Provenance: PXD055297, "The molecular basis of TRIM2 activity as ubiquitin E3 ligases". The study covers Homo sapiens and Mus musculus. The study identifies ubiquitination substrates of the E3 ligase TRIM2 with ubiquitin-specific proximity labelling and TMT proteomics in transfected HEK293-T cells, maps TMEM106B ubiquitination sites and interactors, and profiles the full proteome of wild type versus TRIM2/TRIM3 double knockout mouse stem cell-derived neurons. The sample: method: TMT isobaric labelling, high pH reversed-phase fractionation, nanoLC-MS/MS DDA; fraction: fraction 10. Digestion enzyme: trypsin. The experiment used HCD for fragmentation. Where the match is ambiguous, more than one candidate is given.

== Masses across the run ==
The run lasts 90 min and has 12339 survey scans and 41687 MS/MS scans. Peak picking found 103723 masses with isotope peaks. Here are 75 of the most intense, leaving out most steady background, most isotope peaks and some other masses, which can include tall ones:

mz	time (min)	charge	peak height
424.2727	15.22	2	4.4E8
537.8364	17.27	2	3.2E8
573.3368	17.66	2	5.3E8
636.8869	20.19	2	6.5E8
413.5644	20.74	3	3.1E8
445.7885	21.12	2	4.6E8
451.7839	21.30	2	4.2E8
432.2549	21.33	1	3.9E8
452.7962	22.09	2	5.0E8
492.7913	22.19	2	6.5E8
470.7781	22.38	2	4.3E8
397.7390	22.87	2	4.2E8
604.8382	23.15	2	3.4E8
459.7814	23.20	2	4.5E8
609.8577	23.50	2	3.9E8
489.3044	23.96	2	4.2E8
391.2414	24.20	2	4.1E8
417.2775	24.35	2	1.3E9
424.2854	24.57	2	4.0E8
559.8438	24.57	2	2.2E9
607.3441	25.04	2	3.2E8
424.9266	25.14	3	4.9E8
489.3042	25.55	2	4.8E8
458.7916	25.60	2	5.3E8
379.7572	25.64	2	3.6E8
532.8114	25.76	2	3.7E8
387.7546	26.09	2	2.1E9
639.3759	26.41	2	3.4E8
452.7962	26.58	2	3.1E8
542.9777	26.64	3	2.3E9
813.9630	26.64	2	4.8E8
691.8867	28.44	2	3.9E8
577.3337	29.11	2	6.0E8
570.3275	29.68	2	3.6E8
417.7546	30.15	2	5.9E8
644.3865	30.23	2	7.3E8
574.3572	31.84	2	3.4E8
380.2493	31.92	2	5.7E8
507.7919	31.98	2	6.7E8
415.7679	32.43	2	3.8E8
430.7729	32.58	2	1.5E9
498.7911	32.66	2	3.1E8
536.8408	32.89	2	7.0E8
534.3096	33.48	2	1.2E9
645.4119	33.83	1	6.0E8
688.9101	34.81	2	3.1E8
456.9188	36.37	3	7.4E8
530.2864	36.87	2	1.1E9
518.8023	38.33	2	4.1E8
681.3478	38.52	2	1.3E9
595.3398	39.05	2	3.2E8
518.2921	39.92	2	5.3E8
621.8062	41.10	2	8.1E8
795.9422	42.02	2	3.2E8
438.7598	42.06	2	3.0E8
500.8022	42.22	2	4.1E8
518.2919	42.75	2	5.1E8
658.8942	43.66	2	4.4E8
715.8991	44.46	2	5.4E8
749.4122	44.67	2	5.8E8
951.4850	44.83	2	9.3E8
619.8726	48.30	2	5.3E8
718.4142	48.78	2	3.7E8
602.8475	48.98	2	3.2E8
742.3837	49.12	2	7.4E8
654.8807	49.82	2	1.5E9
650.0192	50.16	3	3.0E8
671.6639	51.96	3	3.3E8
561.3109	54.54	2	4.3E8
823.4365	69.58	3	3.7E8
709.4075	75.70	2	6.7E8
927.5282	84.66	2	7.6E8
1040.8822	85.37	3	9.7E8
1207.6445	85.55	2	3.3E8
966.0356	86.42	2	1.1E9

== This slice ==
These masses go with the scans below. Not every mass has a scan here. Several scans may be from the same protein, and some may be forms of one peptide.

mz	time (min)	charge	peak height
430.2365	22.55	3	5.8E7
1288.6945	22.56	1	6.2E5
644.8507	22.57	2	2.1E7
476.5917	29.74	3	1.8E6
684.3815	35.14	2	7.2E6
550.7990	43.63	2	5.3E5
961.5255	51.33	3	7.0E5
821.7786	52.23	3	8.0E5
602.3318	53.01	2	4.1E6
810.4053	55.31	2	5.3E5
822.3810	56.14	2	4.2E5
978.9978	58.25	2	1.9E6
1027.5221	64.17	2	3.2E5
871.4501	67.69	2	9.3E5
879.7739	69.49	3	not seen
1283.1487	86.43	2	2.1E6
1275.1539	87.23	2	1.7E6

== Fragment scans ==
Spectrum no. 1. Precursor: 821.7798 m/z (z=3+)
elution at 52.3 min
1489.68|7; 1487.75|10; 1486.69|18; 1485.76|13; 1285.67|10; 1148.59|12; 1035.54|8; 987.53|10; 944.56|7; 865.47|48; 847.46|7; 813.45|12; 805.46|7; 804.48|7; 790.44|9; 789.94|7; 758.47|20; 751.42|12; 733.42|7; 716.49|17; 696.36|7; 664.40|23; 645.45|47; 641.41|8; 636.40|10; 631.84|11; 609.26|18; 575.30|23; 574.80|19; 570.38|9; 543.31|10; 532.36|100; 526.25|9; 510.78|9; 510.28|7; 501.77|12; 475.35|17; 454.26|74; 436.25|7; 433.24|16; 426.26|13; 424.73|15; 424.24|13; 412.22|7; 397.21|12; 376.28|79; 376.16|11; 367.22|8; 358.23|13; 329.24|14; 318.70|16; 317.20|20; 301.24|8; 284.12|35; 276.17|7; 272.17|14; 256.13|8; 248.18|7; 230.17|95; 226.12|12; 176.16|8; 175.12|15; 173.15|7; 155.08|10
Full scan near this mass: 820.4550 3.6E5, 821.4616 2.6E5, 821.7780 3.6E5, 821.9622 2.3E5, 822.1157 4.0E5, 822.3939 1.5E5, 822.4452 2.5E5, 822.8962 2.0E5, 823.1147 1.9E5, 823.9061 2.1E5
Proposed peptide: (+229.16)-SHPLSNPGELEENNAIGVK(+229.16)
Certainty: secure, 99%
Protein: Isopentenyl-diphosphate Delta-isomerase 1 (Idi1, P58044)
Ions assigned: 532.36 (y3), 230.17 (tag ion), 376.28 (y1), 454.26 (b2), 865.47 (b6), 645.45 (y4), 284.12 (internal PGE), 664.40 (b4), 575.30 (b9++ M+1), 317.20 (b1), 574.80 (b9++), 475.35 (y2), 716.49 (y5), 433.24 (b6++), 426.26 (a2), 424.24 (b6-H2O++), 397.21 (internal PGEL), 751.42 (b5), 501.77 (b8-NH3++), 1148.59 (b9), 636.40 (a4), 155.08 (internal PG), 526.25 (internal PGELE), 412.22 (internal PLSN), 847.46 (b6-H2O), 733.42 (b5-H2O), 436.25 (b2-H2O), 510.28 (b8++), 944.56 (y7)

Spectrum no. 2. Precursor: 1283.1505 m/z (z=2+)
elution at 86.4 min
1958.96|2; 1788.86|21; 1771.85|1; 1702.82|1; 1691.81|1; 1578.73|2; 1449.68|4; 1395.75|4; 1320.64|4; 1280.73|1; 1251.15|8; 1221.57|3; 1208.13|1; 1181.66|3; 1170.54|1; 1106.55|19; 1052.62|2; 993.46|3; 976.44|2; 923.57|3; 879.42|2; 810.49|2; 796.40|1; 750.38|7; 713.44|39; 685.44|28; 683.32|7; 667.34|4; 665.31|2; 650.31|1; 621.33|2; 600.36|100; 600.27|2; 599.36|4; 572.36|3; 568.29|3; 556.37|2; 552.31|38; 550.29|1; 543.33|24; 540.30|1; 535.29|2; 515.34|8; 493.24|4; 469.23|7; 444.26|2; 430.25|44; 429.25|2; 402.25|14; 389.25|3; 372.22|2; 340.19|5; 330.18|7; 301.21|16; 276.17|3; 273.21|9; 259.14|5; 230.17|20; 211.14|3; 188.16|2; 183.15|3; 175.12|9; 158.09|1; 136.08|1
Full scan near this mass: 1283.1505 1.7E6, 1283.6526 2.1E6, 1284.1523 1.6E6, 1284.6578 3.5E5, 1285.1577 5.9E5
Proposed peptide: (+229.16)-AELGIPLEEVDLNEM(+15.99)DYLTR
Certainty: secure, 99%
Protein: Isopentenyl-diphosphate Delta-isomerase 1 (Idi1, P58044)
Ions assigned: 600.36 (b4), 430.25 (b2), 713.44 (b5), 552.31 (y4), 685.44 (a5), 543.33 (b3), 1788.86 (y15-CH4SO), 230.17 (tag ion), 1106.55 (y9-CH4SO), 301.21 (b1), 402.25 (a2), 175.12 (y1), 273.21 (a1), 515.34 (a3), 1251.15 (p-CH4SO++), 469.23 (internal PLEE), 683.32 (internal PLEEVD), 750.38 (y6-CH4SO), 259.14 (y2-NH3), 340.19 (internal PLE), 667.34 (y5), 1395.75 (b11), 1320.64 (y11-CH4SO), 1449.68 (y12-CH4SO), 183.15 (internal IP-CO), 572.36 (a4), 1221.57 (y10-CH4SO), 211.14 (internal IP), 1181.66 (b9), 993.46 (y8-CH4SO), 568.29 (internal PLEEV), 276.17 (y2), 389.25 (y3), 923.57 (b7), 1052.62 (b8), 1578.73 (y13-CH4SO), 1958.96 (y17-CH4SO), 535.29 (y4-NH3), 810.49 (b6), 879.42 (y7-CH4SO), 372.22 (y3-NH3), 1170.54 (y9), 1691.81 (y14-CH4SO), 158.09 (y1-NH3), 1280.73 (b10), 136.08 (imm. Y), 650.31 (y5-NH3)

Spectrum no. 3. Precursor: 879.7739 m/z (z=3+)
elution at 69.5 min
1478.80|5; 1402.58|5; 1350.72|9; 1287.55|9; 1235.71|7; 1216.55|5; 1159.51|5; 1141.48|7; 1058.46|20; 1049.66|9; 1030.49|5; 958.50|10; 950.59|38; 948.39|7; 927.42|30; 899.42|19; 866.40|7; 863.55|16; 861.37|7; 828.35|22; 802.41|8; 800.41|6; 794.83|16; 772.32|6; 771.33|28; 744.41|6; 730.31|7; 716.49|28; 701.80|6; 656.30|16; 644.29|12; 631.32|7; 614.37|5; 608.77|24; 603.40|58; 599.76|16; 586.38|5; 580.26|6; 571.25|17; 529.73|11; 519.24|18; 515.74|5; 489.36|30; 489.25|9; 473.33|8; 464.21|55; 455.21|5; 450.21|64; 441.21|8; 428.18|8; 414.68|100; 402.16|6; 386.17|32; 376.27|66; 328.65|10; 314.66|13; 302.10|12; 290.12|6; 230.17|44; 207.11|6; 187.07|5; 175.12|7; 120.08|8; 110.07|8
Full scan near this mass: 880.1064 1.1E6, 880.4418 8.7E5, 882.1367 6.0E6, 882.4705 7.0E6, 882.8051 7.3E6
Proposed peptide: (+229.16)-C(+57.02)EHDGVMTGAN(+0.98)GEVSFINIK(+229.16)
Certainty: secure, 99%
Protein: Eukaryotic translation initiation factor 3 subunit D (Eif3d, O70194)
Ions assigned: 414.68 (b5++), 376.27 (y1), 603.40 (y3), 464.21 (b6++), 230.17 (tag ion), 950.59 (y6), 386.17 (b4++), 489.36 (y2), 927.42 (b6), 771.33 (b4), 716.49 (y4), 608.77 (b9++), 828.35 (b5), 1058.46 (b7), 899.42 (a6), 519.24 (b2), 571.25 (b8-H2O++), 656.30 (b3), 794.83 (b13++), 863.55 (y5), 599.76 (b9-H2O++), 644.29 (b10++), 302.10 (internal N(+0.98)GE), 529.73 (b7++), 328.65 (b3++), 1049.66 (y7), 110.07 (imm. H), 120.08 (imm. F), 1235.71 (y9), 730.31 (b12++), 701.80 (b11++), 290.12 (internal MTG), 580.26 (b8++), 187.07 (internal AN(+0.98)), 1159.51 (b8), 1478.80 (y12), 586.38 (y3-NH3), 1402.58 (b11), 455.21 (b6-H2O++)

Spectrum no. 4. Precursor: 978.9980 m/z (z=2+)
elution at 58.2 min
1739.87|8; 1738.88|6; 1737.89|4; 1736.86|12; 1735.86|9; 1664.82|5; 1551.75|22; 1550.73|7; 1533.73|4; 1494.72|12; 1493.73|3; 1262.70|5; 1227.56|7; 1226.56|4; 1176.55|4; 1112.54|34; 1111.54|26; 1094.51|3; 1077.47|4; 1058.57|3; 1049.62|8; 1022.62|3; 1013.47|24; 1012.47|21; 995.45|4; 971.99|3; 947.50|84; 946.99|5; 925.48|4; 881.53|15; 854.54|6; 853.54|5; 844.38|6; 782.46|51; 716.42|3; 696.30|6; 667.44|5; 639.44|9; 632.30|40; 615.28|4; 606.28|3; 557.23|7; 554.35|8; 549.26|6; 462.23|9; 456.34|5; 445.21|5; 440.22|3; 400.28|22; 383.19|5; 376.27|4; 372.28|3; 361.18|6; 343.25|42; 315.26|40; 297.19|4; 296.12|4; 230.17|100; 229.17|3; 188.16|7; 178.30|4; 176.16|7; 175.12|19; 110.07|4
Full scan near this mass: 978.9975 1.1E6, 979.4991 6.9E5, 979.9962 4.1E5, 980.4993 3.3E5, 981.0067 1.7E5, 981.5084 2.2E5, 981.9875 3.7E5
Proposed peptide: (+229.16)-IGPGIDVPAPDM(+15.99)STGER
Certainty: secure, 99%
Protein: Glutamate dehydrogenase 1, mitochondrial (Glud1, P26443)
Ions assigned: 230.17 (tag ion), 782.46 (b6), 343.25 (b1), 315.26 (a1), 632.30 (y6-CH4SO), 1112.54 (y11-CH4SO M+1), 1111.54 (y11-CH4SO), 1013.47 (y10-CH4SO M+1), 400.28 (b2), 1012.47 (y10-CH4SO), 175.12 (y1), 881.53 (b7), 462.23 (y4), 639.44 (a5), 554.35 (b4), 1049.62 (b9), 361.18 (y3), 844.38 (y8-CH4SO), 549.26 (y5), 696.30 (y6), 445.21 (y4-NH3), 667.44 (b5), 383.19 (internal PGID), 853.54 (a7), 1226.56 (y12-CH4SO), 1493.73 (y15-CH4SO), 372.28 (a2)

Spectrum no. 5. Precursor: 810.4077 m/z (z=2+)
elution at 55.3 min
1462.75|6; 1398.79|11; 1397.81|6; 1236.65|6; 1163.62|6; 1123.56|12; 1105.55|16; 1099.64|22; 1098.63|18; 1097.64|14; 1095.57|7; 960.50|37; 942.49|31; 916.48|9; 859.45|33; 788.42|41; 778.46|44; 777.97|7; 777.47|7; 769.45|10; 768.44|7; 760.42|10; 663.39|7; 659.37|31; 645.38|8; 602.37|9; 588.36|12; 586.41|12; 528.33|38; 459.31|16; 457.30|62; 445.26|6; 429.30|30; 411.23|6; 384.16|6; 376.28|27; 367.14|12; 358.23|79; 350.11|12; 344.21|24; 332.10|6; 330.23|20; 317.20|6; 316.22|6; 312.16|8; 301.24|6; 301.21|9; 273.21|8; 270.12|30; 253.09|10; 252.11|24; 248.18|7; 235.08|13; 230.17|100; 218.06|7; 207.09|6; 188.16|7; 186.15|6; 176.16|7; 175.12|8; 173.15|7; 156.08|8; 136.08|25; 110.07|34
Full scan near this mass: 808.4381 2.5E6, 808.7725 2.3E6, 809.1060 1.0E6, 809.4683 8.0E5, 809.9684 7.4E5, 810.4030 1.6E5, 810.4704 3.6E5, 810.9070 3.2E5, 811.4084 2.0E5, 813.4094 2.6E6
Proposed peptide: (+229.16)-NLAMEATYINHN
Certainty: secure, 99%
Protein: Eukaryotic translation initiation factor 3 subunit D (Eif3d, O70194)
Ions assigned: 230.17 (tag ion), 457.30 (b2), 788.42 (b5), 528.33 (b3), 960.50 (b7), 110.07 (imm. H), 859.45 (b6), 659.37 (b4), 942.49 (b7-H2O), 429.30 (a2), 270.12 (y2), 136.08 (imm. Y), 252.11 (y2-H2O), 344.21 (b1), 1105.55 (b8-H2O), 1123.56 (b8), 367.14 (y3-NH3), 253.09 (y2-NH3), 760.42 (a5), 1095.57 (a8), 1236.65 (b9), 384.16 (y3), 316.22 (a1)

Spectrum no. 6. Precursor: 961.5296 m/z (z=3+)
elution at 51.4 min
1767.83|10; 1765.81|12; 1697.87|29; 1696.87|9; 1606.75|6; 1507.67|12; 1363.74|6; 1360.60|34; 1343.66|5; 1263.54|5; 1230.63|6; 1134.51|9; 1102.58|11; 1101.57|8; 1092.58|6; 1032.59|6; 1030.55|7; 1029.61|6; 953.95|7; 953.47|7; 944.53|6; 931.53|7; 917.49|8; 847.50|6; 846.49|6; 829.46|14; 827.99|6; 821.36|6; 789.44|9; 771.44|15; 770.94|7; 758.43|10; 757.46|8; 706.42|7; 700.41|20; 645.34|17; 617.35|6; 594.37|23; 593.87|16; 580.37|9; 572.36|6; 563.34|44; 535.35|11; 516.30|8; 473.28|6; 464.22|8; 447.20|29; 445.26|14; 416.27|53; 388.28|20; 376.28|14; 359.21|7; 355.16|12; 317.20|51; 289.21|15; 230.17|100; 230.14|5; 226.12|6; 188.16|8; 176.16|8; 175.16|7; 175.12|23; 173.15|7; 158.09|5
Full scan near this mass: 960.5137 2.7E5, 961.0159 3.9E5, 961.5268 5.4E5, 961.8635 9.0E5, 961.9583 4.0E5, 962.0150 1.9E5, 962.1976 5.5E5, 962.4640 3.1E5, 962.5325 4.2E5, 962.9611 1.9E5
Proposed peptide: (+229.16)-SQAELAK(+229.16)PQELQASQDQVAQVR
Certainty: secure, 99%
Protein: Pericentrin (Pcnt, P48725)
Ions assigned: 230.17 (tag ion), 317.20 (b1), 175.12 (y1), 594.37 (b7++ M+1), 700.41 (y6), 645.34 (b4), 593.87 (b7++), 289.21 (a1), 445.26 (b2), 829.46 (b6), 355.16 (internal PQE), 1102.58 (y10 M+1), 758.43 (b5), 1696.87 (y15), 1101.57 (y10), 516.30 (b3), 770.94 (b10++), 706.42 (b9++), 572.36 (y5), 473.28 (y4), 617.35 (a4), 158.09 (y1-NH3)

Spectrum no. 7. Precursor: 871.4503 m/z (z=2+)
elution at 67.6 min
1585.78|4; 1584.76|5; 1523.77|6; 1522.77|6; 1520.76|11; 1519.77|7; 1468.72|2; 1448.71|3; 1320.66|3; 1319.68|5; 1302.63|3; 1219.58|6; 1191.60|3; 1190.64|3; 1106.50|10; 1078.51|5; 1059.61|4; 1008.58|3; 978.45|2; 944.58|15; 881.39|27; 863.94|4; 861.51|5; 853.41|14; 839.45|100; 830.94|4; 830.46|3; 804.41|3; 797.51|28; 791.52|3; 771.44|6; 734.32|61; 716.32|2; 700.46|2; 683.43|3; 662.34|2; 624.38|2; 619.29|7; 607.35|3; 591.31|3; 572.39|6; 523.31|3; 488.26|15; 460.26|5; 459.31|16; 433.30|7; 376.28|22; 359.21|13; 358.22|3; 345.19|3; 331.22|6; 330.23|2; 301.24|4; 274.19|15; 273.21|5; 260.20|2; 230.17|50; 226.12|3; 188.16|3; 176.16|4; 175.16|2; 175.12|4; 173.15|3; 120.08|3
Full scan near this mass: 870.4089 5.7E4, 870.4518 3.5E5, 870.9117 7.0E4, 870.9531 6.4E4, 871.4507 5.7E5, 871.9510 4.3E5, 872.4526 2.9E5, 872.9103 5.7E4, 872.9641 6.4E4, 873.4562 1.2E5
Proposed peptide: (+229.16)-EEMDFPQLM(+15.99)K(+229.16)
Certainty: secure, 99%
Protein: Eukaryotic translation initiation factor 3 subunit D (Eif3d, O70194)
Ions assigned: 839.45 (p-CH4SO++), 734.32 (b4), 230.17 (tag ion), 797.51 (y5-CH4SO), 881.39 (b5), 376.28 (y1), 459.31 (y2-CH4SO), 944.58 (y6-CH4SO), 488.26 (b2), 359.21 (b1), 1106.50 (b7), 619.29 (b3), 572.39 (y3-CH4SO), 331.22 (a1), 1219.58 (b8), 460.26 (a2), 861.51 (y5), 1319.68 (y9-CH4SO), 1078.51 (a7), 1059.61 (y7-CH4SO), 1191.60 (a8), 1302.63 (b9-CH4SO), 1190.64 (y8-CH4SO), 1008.58 (y6), 591.31 (a3), 523.31 (y2), 120.08 (imm. F), 978.45 (b6), 700.46 (y4-CH4SO), 716.32 (b4-H2O)

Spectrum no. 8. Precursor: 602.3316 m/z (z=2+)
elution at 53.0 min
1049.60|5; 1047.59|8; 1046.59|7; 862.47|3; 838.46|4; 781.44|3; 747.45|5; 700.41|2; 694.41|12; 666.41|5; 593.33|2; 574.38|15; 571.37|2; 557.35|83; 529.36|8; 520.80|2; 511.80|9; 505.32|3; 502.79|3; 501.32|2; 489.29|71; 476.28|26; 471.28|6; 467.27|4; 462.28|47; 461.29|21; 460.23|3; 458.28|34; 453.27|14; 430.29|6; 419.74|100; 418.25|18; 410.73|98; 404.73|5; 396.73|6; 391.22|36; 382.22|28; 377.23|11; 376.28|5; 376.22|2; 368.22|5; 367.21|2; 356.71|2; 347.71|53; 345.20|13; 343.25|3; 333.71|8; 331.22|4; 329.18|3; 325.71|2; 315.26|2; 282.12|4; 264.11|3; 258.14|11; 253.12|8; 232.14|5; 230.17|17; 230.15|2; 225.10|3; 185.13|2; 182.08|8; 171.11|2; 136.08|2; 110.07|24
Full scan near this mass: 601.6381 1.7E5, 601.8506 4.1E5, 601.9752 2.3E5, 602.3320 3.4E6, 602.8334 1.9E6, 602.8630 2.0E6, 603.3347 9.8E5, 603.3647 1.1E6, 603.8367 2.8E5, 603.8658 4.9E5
Proposed peptide: (+229.16)-DIVHSGLAY
Certainty: secure, 99%
Protein: Glutamate dehydrogenase 1, mitochondrial (Glud1, P26443)
Ions assigned: 419.74 (b6++), 410.73 (b6-H2O++), 557.35 (b3), 347.71 (b4++), 391.22 (b5++), 458.28 (b2), 382.22 (b5-H2O++), 476.28 (b7++), 110.07 (imm. H), 230.17 (tag ion), 345.20 (b1), 694.41 (b4), 258.14 (internal SGL), 511.80 (b8++), 253.12 (y2), 529.36 (a3), 182.08 (y1), 430.29 (a2), 666.41 (a4), 467.27 (b7-H2O++), 838.46 (b6), 282.12 (internal HSG), 502.79 (b8-H2O++), 225.10 (internal HS), 329.18 (internal SGLA), 264.11 (internal HSG-H2O), 781.44 (b5), 136.08 (imm. Y), 593.33 (p-H2O++), 185.13 (internal LA), 171.11 (internal GL)

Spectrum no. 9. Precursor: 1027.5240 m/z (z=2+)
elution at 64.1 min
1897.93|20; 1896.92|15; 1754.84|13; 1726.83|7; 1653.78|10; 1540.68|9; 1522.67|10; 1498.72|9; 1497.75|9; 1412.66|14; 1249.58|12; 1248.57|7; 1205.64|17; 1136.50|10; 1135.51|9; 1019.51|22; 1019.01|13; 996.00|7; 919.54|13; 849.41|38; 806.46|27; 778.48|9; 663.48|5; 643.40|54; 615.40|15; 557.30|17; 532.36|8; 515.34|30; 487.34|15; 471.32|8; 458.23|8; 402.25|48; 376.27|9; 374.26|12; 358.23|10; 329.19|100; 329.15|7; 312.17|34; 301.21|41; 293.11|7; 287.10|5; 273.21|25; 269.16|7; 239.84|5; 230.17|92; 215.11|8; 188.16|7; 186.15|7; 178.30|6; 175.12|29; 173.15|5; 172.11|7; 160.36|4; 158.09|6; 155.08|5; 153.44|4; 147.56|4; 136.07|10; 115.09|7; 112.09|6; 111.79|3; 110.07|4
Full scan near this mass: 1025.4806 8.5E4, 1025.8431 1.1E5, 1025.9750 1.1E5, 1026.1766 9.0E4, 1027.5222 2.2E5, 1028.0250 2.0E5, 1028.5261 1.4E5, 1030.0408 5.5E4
Proposed peptide: (+229.16)-ATLQYLNGDYEVEPGR
Certainty: secure, 99%
Protein: Adenylate cyclase type 6 (Adcy6, Q01341)
Ions assigned: 329.19 (y3), 230.17 (tag ion), 643.40 (b4), 402.25 (b2), 301.21 (b1), 849.41 (y7), 312.17 (y3-NH3), 515.34 (b3), 175.12 (y1), 806.46 (b5), 273.21 (a1), 1019.51 (p-NH3++ M+1), 1205.64 (b9), 557.30 (y5), 487.34 (a3), 615.40 (a4), 919.54 (b6), 1019.01 (p-NH3++), 374.26 (a2), 136.07 (imm. Y), 1136.50 (y10 M+1), 1522.67 (y13-NH3), 1497.75 (b11), 1135.51 (y10), 215.11 (y2-NH3), 458.23 (y4), 293.11 (internal YE), 158.09 (y1-NH3), 112.09 (imm. R-NH3), 155.08 (internal PG), 287.10 (internal NGD)

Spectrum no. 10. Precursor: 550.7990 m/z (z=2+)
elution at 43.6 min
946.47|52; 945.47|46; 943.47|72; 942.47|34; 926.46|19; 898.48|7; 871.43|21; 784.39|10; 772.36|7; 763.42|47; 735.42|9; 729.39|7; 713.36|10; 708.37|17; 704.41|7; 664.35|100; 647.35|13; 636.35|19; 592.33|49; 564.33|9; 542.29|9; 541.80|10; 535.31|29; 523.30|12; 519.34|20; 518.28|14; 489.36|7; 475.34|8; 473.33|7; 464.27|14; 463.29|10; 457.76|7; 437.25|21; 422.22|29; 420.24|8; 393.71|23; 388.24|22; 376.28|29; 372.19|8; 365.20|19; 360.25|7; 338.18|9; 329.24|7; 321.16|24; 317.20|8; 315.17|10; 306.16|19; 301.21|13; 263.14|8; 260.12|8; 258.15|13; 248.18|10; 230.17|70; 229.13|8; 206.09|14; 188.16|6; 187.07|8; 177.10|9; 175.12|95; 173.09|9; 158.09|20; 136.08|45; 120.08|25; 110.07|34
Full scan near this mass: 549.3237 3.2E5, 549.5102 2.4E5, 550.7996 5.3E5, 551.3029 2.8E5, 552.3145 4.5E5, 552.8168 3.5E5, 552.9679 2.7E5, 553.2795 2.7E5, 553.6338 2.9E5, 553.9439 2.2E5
Proposed peptide: (+229.16)-SAFEVYR
Certainty: secure, 99%
Protein: Inhibitor of Bruton tyrosine kinase (Ibtk, Q6ZPR6)
Ions assigned: 664.35 (b4), 175.12 (y1), 230.17 (tag ion), 763.42 (b5), 136.08 (imm. Y), 535.31 (b3), 120.08 (imm. F), 321.16 (y2-NH3), 388.24 (b2), 437.25 (y3), 158.09 (y1-NH3), 636.35 (a4), 541.80 (p-H2O++), 713.36 (y5), 784.39 (y6), 542.29 (p-NH3++), 735.42 (a5), 338.18 (y2), 317.20 (b1), 360.25 (a2)

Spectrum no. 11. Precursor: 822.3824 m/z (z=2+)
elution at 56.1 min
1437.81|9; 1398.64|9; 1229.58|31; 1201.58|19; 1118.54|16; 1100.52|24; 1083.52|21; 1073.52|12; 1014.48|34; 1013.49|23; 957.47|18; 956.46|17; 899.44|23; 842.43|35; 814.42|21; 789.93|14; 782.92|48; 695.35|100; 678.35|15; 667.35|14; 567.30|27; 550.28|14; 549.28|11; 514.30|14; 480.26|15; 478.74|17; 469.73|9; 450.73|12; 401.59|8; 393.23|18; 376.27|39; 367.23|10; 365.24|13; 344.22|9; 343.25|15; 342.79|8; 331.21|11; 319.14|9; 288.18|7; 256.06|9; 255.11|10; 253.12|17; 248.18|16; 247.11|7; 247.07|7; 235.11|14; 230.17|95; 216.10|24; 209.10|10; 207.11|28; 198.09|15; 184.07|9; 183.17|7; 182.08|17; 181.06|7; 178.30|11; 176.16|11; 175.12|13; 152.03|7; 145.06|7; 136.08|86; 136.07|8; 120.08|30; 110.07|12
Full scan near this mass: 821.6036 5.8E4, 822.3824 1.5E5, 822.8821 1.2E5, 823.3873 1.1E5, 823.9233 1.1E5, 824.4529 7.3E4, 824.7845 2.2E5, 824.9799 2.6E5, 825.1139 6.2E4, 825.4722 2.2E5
Proposed peptide: (+229.16)-YSSQFGGGSQYAY
Certainty: secure, 99%
Protein: Eukaryotic translation initiation factor 3 subunit D (Eif3d, O70194)
Ions assigned: 695.35 (b4), 230.17 (tag ion), 136.08 (imm. Y), 842.43 (b5), 120.08 (imm. F), 567.30 (b3), 1100.52 (b9), 899.44 (b6), 1013.49 (b8), 814.42 (a5), 393.23 (b1), 182.08 (y1), 956.46 (b7), 253.12 (y2), 480.26 (b2), 235.11 (y2-H2O), 365.24 (a1), 549.28 (b3-H2O), 319.14 (internal FGGG)

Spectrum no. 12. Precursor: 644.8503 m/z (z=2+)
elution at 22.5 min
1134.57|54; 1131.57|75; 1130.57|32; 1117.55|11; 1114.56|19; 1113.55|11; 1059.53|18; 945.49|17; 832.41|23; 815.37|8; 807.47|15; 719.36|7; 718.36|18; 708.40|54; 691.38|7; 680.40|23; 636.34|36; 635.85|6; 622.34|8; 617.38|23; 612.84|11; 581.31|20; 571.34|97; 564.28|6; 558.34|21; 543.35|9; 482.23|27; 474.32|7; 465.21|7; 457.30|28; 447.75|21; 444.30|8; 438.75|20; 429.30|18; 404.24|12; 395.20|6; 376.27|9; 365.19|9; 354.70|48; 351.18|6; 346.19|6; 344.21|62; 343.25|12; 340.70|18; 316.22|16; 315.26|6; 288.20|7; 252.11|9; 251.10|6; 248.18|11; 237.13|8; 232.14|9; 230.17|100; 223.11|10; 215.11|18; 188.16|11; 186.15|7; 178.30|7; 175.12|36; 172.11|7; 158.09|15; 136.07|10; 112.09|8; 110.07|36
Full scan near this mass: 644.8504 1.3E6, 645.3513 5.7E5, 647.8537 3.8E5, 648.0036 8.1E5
Proposed peptide: (+229.16)-NLNHVSYGR
Certainty: secure, 99%
Protein: Glutamate dehydrogenase 1, mitochondrial (Glud1, P26443) (or a close relative)
Ions assigned: 230.17 (tag ion), 571.34 (b3), 344.21 (b1), 708.40 (b4), 354.70 (b4++), 175.12 (y1), 636.34 (p-NH3++), 110.07 (imm. H), 457.30 (b2), 482.23 (y4), 680.40 (a4), 832.41 (y7), 447.75 (b6++), 438.75 (b6-H2O++), 581.31 (y5), 429.30 (a2), 215.11 (y2-NH3), 718.36 (y6), 945.49 (y8), 316.22 (a1), 807.47 (b5), 158.09 (y1-NH3), 404.24 (b5++), 223.11 (internal SY-CO), 136.07 (imm. Y), 252.11 (internal NH), 365.19 (internal LNH), 232.14 (y2), 543.35 (a3), 237.13 (internal HV), 815.37 (y7-NH3), 112.09 (imm. R-NH3), 465.21 (y4-NH3), 691.38 (b4-NH3), 251.10 (internal SY), 346.19 (b4-NH3++), 395.20 (y3), 635.85 (p-H2O++), 351.18 (internal NHV), 564.28 (y5-NH3)

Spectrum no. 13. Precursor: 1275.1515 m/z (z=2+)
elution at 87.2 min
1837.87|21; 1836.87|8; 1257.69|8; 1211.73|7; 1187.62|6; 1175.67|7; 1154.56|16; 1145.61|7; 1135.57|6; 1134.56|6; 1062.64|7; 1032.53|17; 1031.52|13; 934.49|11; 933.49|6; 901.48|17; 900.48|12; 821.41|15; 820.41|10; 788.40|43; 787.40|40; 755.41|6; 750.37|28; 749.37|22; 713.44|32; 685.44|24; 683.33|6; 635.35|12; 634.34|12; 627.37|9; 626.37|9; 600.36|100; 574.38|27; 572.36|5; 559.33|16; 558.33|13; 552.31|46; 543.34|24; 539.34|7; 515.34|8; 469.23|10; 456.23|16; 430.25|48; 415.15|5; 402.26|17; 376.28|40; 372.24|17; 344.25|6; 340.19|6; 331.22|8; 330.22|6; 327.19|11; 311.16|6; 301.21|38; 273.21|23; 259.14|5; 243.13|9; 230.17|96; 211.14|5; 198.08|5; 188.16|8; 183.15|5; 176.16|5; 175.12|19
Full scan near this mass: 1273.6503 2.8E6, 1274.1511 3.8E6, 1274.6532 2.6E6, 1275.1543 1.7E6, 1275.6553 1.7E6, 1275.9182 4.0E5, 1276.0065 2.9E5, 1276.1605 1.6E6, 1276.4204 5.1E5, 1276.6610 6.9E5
Relative to scan 2, this peptide measures about 16.00 Da lighter. The peaks in common include scan 2's b1, b2, b3, b4, b5, y1 and y4. Shifted by that mass: scan 2's y9 to 1154.56.
Proposed peptide: (+229.16)-AELGIPLEEVDLNEMDYLTR
Certainty: probable, 90%
Protein: Isopentenyl-diphosphate Delta-isomerase 1 (Idi1, P58044)
Ions assigned: 600.36 (b4), 230.17 (tag ion), 430.25 (b2), 552.31 (y4), 301.21 (b1), 713.44 (b5), 543.34 (b3), 685.44 (a5), 273.21 (a1), 175.12 (y1), 402.26 (a2), 1154.56 (y9), 469.23 (internal PLEE), 1836.87 (y15), 515.34 (a3), 340.19 (internal PLE), 683.33 (internal PLEEVD), 572.36 (a4), 259.14 (y2-NH3)

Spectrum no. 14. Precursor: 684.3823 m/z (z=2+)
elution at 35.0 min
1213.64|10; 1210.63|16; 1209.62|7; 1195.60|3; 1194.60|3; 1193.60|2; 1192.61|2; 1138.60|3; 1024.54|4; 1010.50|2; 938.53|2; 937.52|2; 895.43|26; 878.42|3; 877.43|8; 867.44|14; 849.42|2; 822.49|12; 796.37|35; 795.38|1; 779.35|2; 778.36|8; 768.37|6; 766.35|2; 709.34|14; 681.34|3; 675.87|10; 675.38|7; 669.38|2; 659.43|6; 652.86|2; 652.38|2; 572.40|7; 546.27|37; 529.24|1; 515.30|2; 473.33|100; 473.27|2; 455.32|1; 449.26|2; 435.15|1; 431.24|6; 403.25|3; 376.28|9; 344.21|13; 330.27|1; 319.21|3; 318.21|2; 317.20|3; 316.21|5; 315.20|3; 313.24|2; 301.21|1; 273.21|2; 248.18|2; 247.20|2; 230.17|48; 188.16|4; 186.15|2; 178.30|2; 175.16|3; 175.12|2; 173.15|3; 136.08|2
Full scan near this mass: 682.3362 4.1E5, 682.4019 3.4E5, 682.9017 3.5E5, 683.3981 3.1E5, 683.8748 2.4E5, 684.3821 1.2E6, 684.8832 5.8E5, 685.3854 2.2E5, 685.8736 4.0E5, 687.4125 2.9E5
Proposed peptide: (+229.16)-NSDYSVPK(+229.16)
Certainty: secure, 99%
Protein: Phospholipid-transporting ATPase 11C (Atp11c, Q9QZW0)
Ions assigned: 473.33 (y2), 230.17 (tag ion), 546.27 (b3), 796.37 (b5), 895.43 (b6), 867.44 (a6), 709.34 (b4), 344.21 (b1), 822.49 (y5), 675.87 (p-NH3++), 376.28 (y1), 778.36 (b5-H2O), 877.43 (b6-H2O), 675.38 (p-H2O++), 572.40 (y3), 768.37 (a5), 659.43 (y4), 431.24 (b2), 1024.54 (y7), 403.25 (a2), 681.34 (a4), 136.08 (imm. Y), 937.52 (y6), 529.24 (b3-NH3), 455.32 (y2-H2O)

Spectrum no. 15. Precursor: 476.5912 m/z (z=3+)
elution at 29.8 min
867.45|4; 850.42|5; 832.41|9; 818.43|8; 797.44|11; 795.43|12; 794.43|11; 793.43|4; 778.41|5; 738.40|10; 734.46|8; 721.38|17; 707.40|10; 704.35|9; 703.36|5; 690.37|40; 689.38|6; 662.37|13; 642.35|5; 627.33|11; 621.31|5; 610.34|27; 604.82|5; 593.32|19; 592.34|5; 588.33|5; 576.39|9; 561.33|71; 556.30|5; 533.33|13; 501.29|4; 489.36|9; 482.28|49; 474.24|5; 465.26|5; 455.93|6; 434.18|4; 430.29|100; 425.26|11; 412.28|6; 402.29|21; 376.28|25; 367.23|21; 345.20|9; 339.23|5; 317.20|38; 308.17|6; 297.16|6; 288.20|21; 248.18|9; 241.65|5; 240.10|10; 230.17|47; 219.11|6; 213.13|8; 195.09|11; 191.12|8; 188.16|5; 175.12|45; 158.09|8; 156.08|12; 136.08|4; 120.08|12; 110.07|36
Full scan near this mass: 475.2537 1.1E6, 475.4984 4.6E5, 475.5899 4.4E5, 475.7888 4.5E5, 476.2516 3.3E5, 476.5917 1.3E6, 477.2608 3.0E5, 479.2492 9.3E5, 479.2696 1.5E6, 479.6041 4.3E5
Proposed peptide: (+229.16)-SLMEQQGHLR
Certainty: secure, 99%
Protein: Pericentrin (Pcnt, P48725)
Ions assigned: 430.29 (b2), 561.33 (b3), 482.28 (y4), 230.17 (tag ion), 175.12 (y1), 690.37 (b4), 317.20 (b1), 110.07 (imm. H), 610.34 (y5), 288.20 (y2), 402.29 (a2), 593.32 (y5-NH3), 721.38 (y6-NH3), 662.37 (a4), 533.33 (a3), 195.09 (internal GH), 627.33 (b9++), 425.26 (y3), 738.40 (y6), 818.43 (b5), 158.09 (y1-NH3), 213.13 (y3++), 308.17 (internal GHL), 297.16 (y5-NH3++), 412.28 (b2-H2O), 465.26 (y4-NH3), 241.65 (y4++), 850.42 (y7-NH3), 867.45 (y7)

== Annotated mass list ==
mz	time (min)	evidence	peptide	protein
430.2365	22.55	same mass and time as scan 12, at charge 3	(+229.16)-NLNHVSYGR	Glud1 (or a close relative)
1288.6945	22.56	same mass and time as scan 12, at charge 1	(+229.16)-NLNHVSYGR	Glud1 (or a close relative)
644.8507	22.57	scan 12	(+229.16)-NLNHVSYGR	Glud1 (or a close relative)
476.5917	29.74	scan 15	(+229.16)-SLMEQQGHLR	Pcnt
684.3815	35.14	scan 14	(+229.16)-NSDYSVPK(+229.16)	Atp11c
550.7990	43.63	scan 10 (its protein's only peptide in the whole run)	(+229.16)-SAFEVYR	Ibtk (rests on one peptide)
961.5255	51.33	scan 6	(+229.16)-SQAELAK(+229.16)PQELQASQDQVAQVR	Pcnt
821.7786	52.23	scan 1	(+229.16)-SHPLSNPGELEENNAIGVK(+229.16)	Idi1
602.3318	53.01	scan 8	(+229.16)-DIVHSGLAY	Glud1
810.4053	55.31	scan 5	(+229.16)-NLAMEATYINHN	Eif3d
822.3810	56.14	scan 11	(+229.16)-YSSQFGGGSQYAY	Eif3d
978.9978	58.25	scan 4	(+229.16)-IGPGIDVPAPDM(+15.99)STGER	Glud1
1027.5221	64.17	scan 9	(+229.16)-ATLQYLNGDYEVEPGR	Adcy6
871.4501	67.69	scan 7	(+229.16)-EEMDFPQLM(+15.99)K(+229.16)	Eif3d
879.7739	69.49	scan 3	(+229.16)-C(+57.02)EHDGVMTGAN(+0.98)GEVSFINIK(+229.16)	Eif3d
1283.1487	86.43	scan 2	(+229.16)-AELGIPLEEVDLNEM(+15.99)DYLTR	Idi1
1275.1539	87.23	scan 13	(+229.16)-AELGIPLEEVDLNEMDYLTR	Idi1

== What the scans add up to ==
- Scans 1, 2 and 13: 2 peptides of Isopentenyl-diphosphate Delta-isomerase 1 (Idi1, P58044). These scans cover residues 87-105 and 114-133 of its 227 residues.
- Scans 3, 5, 7 and 11: 4 peptides of Eukaryotic translation initiation factor 3 subunit D (Eif3d, O70194). These scans cover residues 59-71, 172-181, 311-322 and 375-394 of its 548 residues.
- Scans 4, 8 and 12: 3 peptides of Glutamate dehydrogenase 1, mitochondrial (Glud1, P26443). These scans cover residues 215-231, 445-453 and 504-512 of its 558 residues. 1 of the peptides could also come from a close relative.
- Scans 6 and 15: 2 peptides of Pericentrin (Pcnt, P48725). These scans cover residues 563-572 and 859-880 of its 2898 residues.